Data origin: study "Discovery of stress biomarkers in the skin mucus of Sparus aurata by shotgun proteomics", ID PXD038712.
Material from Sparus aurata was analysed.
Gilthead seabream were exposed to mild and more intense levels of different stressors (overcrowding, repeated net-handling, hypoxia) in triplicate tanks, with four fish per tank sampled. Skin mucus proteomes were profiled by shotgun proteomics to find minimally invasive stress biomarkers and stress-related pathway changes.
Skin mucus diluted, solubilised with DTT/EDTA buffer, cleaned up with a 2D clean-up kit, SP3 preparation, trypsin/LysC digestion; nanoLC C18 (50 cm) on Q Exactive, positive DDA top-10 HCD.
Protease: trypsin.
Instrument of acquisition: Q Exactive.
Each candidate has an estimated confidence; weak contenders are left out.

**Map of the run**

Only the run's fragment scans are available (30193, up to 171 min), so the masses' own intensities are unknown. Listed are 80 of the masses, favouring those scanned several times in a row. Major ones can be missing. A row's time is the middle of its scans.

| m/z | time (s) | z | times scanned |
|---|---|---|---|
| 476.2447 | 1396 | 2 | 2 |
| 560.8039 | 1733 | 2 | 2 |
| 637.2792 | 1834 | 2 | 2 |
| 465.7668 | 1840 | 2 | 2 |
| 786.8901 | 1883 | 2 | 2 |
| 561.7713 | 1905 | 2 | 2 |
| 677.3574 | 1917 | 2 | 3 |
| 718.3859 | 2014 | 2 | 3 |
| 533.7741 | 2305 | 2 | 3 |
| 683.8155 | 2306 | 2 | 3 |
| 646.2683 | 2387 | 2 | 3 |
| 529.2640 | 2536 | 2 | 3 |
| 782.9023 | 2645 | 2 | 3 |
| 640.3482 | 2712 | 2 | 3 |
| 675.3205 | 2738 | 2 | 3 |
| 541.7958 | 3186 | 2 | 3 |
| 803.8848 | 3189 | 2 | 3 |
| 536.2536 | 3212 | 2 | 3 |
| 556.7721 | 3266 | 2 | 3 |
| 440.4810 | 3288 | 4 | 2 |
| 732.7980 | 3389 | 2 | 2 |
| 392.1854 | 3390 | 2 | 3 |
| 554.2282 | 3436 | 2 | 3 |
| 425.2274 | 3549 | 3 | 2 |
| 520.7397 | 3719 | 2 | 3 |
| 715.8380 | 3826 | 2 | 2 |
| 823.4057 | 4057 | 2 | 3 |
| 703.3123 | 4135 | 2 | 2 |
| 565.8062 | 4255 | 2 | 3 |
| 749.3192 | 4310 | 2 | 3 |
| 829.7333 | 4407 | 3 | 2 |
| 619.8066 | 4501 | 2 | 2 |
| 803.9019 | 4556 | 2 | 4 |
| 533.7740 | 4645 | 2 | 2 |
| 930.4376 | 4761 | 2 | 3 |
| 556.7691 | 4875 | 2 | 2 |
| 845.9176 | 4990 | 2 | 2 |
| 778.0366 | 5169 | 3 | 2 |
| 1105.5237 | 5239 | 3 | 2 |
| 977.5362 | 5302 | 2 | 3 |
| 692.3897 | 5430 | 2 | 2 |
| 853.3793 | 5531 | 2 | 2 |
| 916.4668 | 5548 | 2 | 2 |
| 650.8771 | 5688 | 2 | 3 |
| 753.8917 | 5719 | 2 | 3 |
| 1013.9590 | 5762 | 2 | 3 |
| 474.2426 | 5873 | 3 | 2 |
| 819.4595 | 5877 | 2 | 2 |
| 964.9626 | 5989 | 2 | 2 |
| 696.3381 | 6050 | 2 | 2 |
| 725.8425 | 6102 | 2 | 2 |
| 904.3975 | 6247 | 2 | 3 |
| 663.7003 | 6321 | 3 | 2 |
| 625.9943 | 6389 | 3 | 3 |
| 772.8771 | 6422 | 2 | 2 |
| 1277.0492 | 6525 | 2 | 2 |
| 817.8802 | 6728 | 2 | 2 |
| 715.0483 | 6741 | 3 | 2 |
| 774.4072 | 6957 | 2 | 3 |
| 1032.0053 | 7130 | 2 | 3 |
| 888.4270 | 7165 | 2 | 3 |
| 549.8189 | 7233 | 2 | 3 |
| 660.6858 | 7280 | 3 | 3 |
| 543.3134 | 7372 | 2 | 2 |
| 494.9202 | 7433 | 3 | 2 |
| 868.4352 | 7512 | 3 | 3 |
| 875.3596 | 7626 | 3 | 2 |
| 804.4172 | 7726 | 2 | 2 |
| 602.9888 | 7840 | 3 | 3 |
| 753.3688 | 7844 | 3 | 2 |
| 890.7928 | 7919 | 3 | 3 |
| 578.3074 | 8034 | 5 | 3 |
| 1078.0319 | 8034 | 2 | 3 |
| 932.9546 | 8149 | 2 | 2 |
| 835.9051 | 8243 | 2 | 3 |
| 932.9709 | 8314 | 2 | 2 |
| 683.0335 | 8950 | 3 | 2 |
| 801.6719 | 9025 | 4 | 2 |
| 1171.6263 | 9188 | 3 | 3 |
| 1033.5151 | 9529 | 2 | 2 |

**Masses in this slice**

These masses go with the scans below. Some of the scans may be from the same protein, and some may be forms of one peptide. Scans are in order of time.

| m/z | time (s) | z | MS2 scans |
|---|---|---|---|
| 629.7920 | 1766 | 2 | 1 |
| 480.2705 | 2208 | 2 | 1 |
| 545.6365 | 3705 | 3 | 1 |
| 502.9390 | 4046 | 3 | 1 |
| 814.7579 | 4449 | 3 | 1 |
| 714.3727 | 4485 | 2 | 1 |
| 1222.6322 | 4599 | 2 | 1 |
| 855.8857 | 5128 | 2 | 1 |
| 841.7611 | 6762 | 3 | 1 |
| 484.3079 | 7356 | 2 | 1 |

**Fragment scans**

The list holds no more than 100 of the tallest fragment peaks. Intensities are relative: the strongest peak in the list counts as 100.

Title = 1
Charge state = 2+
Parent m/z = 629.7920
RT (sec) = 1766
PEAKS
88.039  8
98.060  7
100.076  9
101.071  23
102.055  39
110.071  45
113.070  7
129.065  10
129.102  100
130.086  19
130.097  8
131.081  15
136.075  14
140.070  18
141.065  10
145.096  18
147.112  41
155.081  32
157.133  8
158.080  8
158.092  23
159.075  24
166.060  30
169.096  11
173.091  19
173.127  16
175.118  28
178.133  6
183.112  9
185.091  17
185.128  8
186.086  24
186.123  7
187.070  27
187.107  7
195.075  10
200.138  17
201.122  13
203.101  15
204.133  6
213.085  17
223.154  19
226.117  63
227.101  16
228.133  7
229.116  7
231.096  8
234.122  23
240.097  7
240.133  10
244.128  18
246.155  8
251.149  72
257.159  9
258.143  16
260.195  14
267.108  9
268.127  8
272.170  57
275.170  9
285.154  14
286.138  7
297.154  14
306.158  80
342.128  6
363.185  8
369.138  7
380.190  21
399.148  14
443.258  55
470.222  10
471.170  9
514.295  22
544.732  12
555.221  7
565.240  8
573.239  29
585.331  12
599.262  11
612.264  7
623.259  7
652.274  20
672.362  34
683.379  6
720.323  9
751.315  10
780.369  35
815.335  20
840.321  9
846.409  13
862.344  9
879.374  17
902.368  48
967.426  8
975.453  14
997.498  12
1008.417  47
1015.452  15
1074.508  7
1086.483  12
Possible identities:
#1 ATALSYSSDTDK [99%]
Protein: GRIP and coiled-coil domain-containing protein 1 (GCC1, A0A671UDI2)
Assigned peaks: 147.112 (y1), 363.185 (y3), 565.240 (y5), 652.274 (y6), 815.335 (y7), 902.368 (y8), 1015.452 (y9), 1086.483 (y10), 173.091 (b2), 244.128 (b3), 129.102 (y1-H2O), 130.086 (y1-NH3), 155.081 (b2-H2O), 226.117 (b3-H2O), 145.096 (a2), 88.039 (immonium D), 136.075 (immonium Y)
Likely also present: ETGEVKPEDEVSAAPAQK (3+, m/z 628.98): 231.096 (b2), 275.170 (y2), 443.258 (y4), 514.295 (y5), 585.331 (y6), 672.362 (y7)

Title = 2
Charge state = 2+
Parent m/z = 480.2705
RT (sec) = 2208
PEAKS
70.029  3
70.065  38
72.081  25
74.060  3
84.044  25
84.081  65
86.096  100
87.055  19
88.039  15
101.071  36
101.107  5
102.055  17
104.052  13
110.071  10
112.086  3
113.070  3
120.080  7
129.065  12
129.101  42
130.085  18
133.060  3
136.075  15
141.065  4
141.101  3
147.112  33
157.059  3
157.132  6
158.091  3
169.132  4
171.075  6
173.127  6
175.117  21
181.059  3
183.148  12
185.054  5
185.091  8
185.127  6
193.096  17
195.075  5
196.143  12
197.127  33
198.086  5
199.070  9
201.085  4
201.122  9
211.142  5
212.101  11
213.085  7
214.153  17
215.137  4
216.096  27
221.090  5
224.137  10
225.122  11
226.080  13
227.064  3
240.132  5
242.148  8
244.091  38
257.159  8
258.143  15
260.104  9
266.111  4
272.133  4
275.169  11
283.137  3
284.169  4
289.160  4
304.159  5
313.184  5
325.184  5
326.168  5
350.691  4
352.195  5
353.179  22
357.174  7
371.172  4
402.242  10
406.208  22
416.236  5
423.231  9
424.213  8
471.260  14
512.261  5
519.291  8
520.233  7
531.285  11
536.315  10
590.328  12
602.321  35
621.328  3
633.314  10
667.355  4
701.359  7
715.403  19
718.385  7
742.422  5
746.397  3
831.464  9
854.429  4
Possible identities:
#1 QLQAIMQK [99%]
Protein: Adenylate kinase isoenzyme 1 (AK1, A0A671VBF9)
Assigned peaks: 147.112 (y1), 275.169 (y2), 406.208 (y3), 519.291 (y4), 590.328 (y5), 718.385 (y6), 831.464 (y7), 416.236 (y7 2+), 242.148 (b2), 129.101 (y1-H2O), 130.085 (y1-NH3), 257.159 (y2-H2O), 258.143 (y2-NH3), 701.359 (y6-NH3), 224.137 (b2-H2O), 225.122 (b2-NH3), 352.195 (b3-H2O), 353.179 (b3-NH3), 423.231 (b4-H2O), 424.213 (b4-NH3), 536.315 (b5-H2O), 667.355 (b6-H2O), 101.071 (a1), 214.153 (a2), 471.260 (p-H2O 2+), 313.184 (int LQA), 84.044 (immonium Q-NH3), 84.081 (immonium K-NH3), 86.096 (immonium L/I), 101.107 (immonium K), 104.052 (immonium M)

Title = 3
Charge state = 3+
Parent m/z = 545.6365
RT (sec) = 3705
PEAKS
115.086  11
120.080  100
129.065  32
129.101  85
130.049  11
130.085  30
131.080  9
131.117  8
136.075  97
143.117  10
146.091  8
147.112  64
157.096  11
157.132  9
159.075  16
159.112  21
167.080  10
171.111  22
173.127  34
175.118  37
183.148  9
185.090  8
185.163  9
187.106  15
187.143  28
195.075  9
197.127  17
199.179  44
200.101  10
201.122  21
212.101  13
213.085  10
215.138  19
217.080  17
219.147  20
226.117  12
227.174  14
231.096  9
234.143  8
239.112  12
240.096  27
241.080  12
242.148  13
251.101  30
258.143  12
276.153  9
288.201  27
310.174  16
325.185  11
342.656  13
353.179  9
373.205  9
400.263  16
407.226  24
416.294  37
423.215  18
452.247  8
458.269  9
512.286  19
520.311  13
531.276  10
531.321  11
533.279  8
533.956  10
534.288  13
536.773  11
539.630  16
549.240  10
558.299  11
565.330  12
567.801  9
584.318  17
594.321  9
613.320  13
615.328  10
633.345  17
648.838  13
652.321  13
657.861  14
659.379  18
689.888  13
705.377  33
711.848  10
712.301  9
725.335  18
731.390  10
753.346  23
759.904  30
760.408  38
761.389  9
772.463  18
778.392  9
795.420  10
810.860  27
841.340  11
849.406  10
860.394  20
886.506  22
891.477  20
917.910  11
Possible identities:
#1 QQILEHNLQDIRK [99%]
Protein: Signal transducer and activator of transcription (STAT3, A0A671XUB0)
Assigned peaks: 147.112 (y1), 416.294 (y3), 531.321 (y4), 659.379 (y5), 772.463 (y6), 886.506 (y7), 512.286 (y8 2+), 633.345 (y10 2+), 689.888 (y11 2+), 129.101 (y1-H2O), 130.085 (y1-NH3), 567.801 (y9-H2O 2+), 239.112 (b2-H2O), 240.096 (b2-NH3), 353.179 (b3-NH3), 594.321 (b5-H2O), 423.215 (b7-H2O 2+), 539.630 (p-H2O 3+)

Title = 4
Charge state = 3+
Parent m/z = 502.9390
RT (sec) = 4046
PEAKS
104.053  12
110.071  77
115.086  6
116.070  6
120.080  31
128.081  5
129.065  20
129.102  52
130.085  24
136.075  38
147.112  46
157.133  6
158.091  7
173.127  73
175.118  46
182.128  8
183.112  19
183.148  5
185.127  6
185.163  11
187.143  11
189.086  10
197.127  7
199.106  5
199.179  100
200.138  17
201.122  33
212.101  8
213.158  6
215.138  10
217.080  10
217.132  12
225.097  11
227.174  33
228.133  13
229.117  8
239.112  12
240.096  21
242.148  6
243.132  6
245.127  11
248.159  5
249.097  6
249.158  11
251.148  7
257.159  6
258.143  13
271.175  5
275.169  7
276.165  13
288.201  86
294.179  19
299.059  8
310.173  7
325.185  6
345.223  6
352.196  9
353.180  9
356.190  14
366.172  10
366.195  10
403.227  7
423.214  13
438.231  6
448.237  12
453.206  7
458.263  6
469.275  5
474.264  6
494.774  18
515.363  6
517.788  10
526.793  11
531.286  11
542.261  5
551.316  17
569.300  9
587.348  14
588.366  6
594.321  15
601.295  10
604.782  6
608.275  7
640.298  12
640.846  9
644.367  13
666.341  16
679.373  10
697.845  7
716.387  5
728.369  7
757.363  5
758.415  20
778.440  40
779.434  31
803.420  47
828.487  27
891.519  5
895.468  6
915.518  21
Compared with scan 3, this peptide measures about 128.09 Da lighter. Shifted by that mass: scan 3's y3 to 288.201 (y2 here), y4 to 403.227 (y3 here), y5 to 531.286 (y4 here), y6 to 644.367 (y5 here), y7 to 758.415 (y6 here).
Possible identities:
#1 QQILEHNLQDIR [99%]
Protein: Signal transducer and activator of transcription (STAT3, A0A671XUB0)
Assigned peaks: 175.118 (y1), 288.201 (y2), 403.227 (y3), 531.286 (y4), 644.367 (y5), 758.415 (y6), 895.468 (y7), 448.237 (y7 2+), 569.300 (y9 2+), 158.091 (y1-NH3), 271.175 (y2-NH3), 239.112 (b2-H2O), 240.096 (b2-NH3), 352.196 (b3-H2O), 353.180 (b3-NH3), 594.321 (b5-H2O), 366.195 (b6-H2O 2+), 423.214 (b7-H2O 2+), 601.295 (b10-H2O 2+), 356.190 (int NLQ), 110.071 (immonium H)

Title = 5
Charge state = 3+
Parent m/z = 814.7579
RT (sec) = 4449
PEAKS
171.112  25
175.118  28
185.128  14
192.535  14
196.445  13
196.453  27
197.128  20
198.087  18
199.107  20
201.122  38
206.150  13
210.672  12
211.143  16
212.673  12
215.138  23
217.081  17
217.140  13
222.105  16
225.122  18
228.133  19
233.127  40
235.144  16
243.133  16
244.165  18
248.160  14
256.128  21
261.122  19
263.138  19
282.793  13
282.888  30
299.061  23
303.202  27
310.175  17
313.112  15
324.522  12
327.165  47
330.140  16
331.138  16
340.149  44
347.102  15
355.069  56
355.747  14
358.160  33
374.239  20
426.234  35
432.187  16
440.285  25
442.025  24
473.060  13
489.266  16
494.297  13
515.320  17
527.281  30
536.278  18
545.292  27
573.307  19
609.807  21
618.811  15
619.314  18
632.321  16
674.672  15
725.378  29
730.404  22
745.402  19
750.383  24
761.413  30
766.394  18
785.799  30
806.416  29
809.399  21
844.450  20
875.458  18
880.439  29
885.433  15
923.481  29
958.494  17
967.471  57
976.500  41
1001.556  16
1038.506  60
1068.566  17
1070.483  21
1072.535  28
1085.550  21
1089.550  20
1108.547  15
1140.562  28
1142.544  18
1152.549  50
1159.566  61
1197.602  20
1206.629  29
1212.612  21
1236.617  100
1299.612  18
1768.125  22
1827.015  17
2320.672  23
Possible identities:
#1 SPAAVTPTPTPSVPYTNGTTVQQK [90%]
Protein: Eukaryotic translation elongation factor 1 delta b (guanine nucleotide exchange protein) (EEF1D, A0A671VTI6)
Assigned peaks: 761.413 (y7), 875.458 (y8), 976.500 (y9), 1236.617 (y11), 618.811 (y11 2+), 958.494 (y18 2+), 256.128 (b3), 327.165 (b4), 426.234 (b5), 527.281 (b6), 725.378 (b8), 923.481 (b10), 1206.629 (b13), 609.807 (y11-H2O 2+), 1085.550 (y21-NH3 2+), 1089.550 (b12-H2O), 228.133 (a3), 619.314 (y11 2+ 13C)
Likely also present: ASGNFNASADAEALYK (2+, m/z 814.88): 310.175 (y2), 330.140 (b4), 494.297 (y4), 809.399 (y7), 880.439 (y8), 967.471 (y9), 1038.506 (y10), 1152.549 (y11), 1299.612 (y12)

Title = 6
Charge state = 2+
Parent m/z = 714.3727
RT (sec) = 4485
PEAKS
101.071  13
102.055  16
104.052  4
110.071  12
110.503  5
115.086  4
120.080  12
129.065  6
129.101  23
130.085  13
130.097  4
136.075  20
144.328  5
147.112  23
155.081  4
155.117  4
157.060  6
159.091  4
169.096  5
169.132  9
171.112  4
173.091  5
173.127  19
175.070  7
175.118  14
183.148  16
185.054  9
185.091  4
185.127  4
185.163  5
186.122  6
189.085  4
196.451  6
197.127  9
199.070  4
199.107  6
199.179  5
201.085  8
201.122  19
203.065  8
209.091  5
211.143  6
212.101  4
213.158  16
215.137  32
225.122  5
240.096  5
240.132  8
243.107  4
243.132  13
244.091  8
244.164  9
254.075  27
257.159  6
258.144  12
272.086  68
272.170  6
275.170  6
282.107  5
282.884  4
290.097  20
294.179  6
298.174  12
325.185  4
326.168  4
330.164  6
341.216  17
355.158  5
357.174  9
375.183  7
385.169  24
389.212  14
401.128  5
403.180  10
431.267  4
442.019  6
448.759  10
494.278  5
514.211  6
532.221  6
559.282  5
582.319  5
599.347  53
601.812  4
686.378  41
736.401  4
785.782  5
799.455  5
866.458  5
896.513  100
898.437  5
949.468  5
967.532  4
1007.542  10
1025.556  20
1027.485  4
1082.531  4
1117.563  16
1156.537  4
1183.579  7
Possible identities:
#1 DSSIEPISPLNQK [99%]
Protein: Protein phosphatase 1 regulatory subunit 21 (PPP1R21, A0A671YQL8)
Assigned peaks: 147.112 (y1), 275.170 (y2), 389.212 (y3), 599.347 (y5), 686.378 (y6), 799.455 (y7), 896.513 (y8), 448.759 (y8 2+), 1025.556 (y9), 203.065 (b2), 290.097 (b3), 403.180 (b4), 532.221 (b5), 129.101 (y1-H2O), 130.085 (y1-NH3), 257.159 (y2-H2O), 258.144 (y2-NH3), 582.319 (y5-NH3), 1007.542 (y9-H2O), 185.054 (b2-H2O), 272.086 (b3-H2O), 385.169 (b4-H2O), 514.211 (b5-H2O), 175.070 (a2), 375.183 (a4), 173.127 (int SI-CO), 183.148 (int PI-CO), 185.091 (int SP), 201.122 (int SI), 211.143 (int PI), 215.137 (int IE-CO), 225.122 (int IE-H2O), 243.107 (int NQ), 243.132 (int IE), 298.174 (int PIS), 325.185 (int PLN), 330.164 (int SIE), 101.071 (immonium Q), 102.055 (immonium E)

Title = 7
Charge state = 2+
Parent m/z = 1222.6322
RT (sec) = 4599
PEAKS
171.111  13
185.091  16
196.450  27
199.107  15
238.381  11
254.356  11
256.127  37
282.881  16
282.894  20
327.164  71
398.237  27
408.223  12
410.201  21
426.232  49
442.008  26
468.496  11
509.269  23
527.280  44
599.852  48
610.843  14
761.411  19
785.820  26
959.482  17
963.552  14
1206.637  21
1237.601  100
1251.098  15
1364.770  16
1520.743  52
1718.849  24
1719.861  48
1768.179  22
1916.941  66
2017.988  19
Possible identities:
#1 SPAAVTPTPTPSVPYTN[Deamidated]GTTVQQK at M+1 [90%]
Protein: Eukaryotic translation elongation factor 1 delta b (guanine nucleotide exchange protein) (EEF1D, A0A671VTI6)
Assigned peaks: 761.411 (y7), 1237.601 (y11), 1520.743 (y14), 1718.849 (y16), 1916.941 (y18), 2017.988 (y19), 185.091 (b2), 256.127 (b3), 327.164 (b4), 426.232 (b5), 527.280 (b6), 1206.637 (b13), 959.482 (y9-H2O), 408.223 (b5-H2O), 509.269 (b6-H2O), 398.237 (a5), 171.111 (int AV), 199.107 (int TP), 1719.861 (y16 13C)

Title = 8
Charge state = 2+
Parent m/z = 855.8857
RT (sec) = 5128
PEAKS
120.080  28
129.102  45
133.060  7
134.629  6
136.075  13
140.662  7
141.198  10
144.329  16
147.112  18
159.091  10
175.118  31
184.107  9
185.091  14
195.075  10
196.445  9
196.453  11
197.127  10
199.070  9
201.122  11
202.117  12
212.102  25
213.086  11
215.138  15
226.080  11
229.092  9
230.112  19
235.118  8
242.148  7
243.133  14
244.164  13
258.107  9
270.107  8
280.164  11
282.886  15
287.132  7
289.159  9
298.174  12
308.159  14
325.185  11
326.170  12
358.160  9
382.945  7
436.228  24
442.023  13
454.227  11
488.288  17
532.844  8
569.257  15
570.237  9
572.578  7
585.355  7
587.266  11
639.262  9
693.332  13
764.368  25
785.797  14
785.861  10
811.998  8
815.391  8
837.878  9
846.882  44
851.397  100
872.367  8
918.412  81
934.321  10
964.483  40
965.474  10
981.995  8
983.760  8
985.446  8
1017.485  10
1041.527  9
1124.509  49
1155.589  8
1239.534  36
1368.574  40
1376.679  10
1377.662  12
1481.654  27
Possible identities:
#1 QTLEDC[Carbamidomethyl]ISAQEFNR [90%]
Protein: Non-SMC condensin I complex, subunit G (NCAPG, A0A671X671)
Assigned peaks: 175.118 (y1), 289.159 (y2), 436.228 (y3), 693.332 (y5), 764.368 (y6), 851.397 (y7), 964.483 (y8), 1124.509 (y9), 1239.534 (y10), 1368.574 (y11), 1481.654 (y12), 230.112 (b2), 587.266 (b5), 212.102 (b2-H2O), 213.086 (b2-NH3), 325.185 (b3-H2O), 326.170 (b3-NH3), 454.227 (b4-H2O), 569.257 (b5-H2O), 570.237 (b5-NH3), 202.117 (a2), 846.882 (p-H2O 2+), 197.127 (int TL-H2O), 201.122 (int IS), 215.138 (int TL), 243.133 (int LE), 258.107 (int QE), 287.132 (int SAQ), 358.160 (int LED), 120.080 (immonium F)

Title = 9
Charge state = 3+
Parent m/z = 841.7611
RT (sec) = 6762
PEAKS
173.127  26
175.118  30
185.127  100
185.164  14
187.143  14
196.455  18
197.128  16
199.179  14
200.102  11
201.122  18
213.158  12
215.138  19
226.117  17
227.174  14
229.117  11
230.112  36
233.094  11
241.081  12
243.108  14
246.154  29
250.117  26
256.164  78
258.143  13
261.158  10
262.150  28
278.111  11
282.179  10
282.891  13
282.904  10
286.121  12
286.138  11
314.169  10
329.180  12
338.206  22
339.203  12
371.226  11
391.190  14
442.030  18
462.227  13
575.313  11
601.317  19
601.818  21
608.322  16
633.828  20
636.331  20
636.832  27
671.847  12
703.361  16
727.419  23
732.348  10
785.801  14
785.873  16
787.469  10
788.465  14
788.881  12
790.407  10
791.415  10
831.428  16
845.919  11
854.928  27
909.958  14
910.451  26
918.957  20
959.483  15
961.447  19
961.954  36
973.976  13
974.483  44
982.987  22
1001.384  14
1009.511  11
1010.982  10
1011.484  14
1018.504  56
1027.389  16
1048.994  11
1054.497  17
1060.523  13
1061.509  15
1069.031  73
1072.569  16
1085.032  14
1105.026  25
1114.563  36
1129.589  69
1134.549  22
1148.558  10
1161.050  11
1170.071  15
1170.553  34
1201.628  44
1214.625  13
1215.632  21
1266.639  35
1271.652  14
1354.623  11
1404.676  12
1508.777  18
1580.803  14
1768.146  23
Possible identities:
#1 LAAMTAQQEAELHGLQQQLAESR [99%]
Protein: GRIP and coiled-coil domain-containing protein 1 (GCC1, A0A671UDI2)
Assigned peaks: 175.118 (y1), 262.150 (y2), 391.190 (y3), 462.227 (y4), 575.313 (y5), 831.428 (y7), 959.483 (y8), 1072.569 (y9), 1129.589 (y10), 1266.639 (y11), 633.828 (y11 2+), 1508.777 (y13), 790.407 (y14 2+), 854.928 (y15 2+), 918.957 (y16 2+), 982.987 (y17 2+), 1018.504 (y18 2+), 1069.031 (y19 2+), 1134.549 (y20 2+), 1170.071 (y21 2+), 185.127 (b2), 256.164 (b3), 845.919 (y15-H2O 2+), 909.958 (y16-H2O 2+), 910.451 (y16-NH3 2+), 973.976 (y17-H2O 2+), 974.483 (y17-NH3 2+), 1060.523 (y19-NH3 2+), 200.102 (int AQ), 233.094 (int MT), 314.169 (int AEL)

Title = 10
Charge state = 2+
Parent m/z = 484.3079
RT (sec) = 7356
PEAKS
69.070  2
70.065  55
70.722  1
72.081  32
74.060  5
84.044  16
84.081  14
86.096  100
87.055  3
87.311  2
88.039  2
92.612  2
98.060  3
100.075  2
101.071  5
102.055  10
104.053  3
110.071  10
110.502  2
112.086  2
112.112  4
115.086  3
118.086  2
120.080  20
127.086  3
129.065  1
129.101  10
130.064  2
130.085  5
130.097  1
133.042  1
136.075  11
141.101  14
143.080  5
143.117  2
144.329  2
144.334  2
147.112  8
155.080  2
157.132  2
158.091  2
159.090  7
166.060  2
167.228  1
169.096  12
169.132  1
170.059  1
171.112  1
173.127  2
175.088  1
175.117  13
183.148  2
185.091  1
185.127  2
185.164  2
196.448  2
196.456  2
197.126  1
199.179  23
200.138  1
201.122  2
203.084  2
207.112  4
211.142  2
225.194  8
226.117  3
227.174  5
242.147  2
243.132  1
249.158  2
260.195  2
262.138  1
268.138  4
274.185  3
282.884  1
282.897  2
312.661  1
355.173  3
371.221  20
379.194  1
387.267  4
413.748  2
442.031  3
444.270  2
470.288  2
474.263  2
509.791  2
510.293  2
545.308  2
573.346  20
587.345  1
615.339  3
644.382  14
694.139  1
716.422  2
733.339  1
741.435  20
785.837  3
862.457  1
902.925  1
Possible identities:
#1 LLPAWLVR [99%]
Protein: Non-SMC condensin I complex, subunit G (NCAPG, A0A671X671)
Assigned peaks: 175.117 (y1), 274.185 (y2), 387.267 (y3), 573.346 (y4), 644.382 (y5), 741.435 (y6), 371.221 (y6 2+), 227.174 (b2), 158.091 (y1-NH3), 199.179 (a2), 141.101 (int PA-CO), 169.096 (int PA), 183.148 (int LP-CO), 211.142 (int LP), 355.173 (int PAW), 70.065 (immonium P), 72.081 (immonium V), 86.096 (immonium L/I), 112.086 (immonium R-NH3), 159.090 (immonium W)

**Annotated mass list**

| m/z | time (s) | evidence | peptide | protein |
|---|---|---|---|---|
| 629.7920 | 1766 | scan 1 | ATALSYSSDTDK | GCC1 |
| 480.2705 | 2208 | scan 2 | QLQAIMQK | AK1 |
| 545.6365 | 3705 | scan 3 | QQILEHNLQDIRK | STAT3 |
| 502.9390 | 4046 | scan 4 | QQILEHNLQDIR | STAT3 |
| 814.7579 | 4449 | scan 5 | SPAAVTPTPTPSVPYTNGTTVQQK | EEF1D |
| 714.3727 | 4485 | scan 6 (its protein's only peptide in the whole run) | DSSIEPISPLNQK | PPP1R21 (rests on one peptide) |
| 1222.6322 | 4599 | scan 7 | SPAAVTPTPTPSVPYTN[Deamidated]GTTVQQK at M+1 | EEF1D |
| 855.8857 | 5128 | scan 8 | QTLEDC[Carbamidomethyl]ISAQEFNR | NCAPG |
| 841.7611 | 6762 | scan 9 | LAAMTAQQEAELHGLQQQLAESR | GCC1 |
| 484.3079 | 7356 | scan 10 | LLPAWLVR | NCAPG |

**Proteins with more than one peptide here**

- Scans 1 and 9: 2 peptides of GRIP and coiled-coil domain-containing protein 1 (GCC1, A0A671UDI2). These scans cover residues 209-231 and 607-618 of its 769 residues.
- Scans 3 and 4: 2 peptides of Signal transducer and activator of transcription (STAT3, A0A671XUB0). These scans cover residues 140-152 of its 784 residues.
- Scans 8 and 10: 2 peptides of Non-SMC condensin I complex, subunit G (NCAPG, A0A671X671). These scans cover residues 296-303 and 531-544 of its 1031 residues.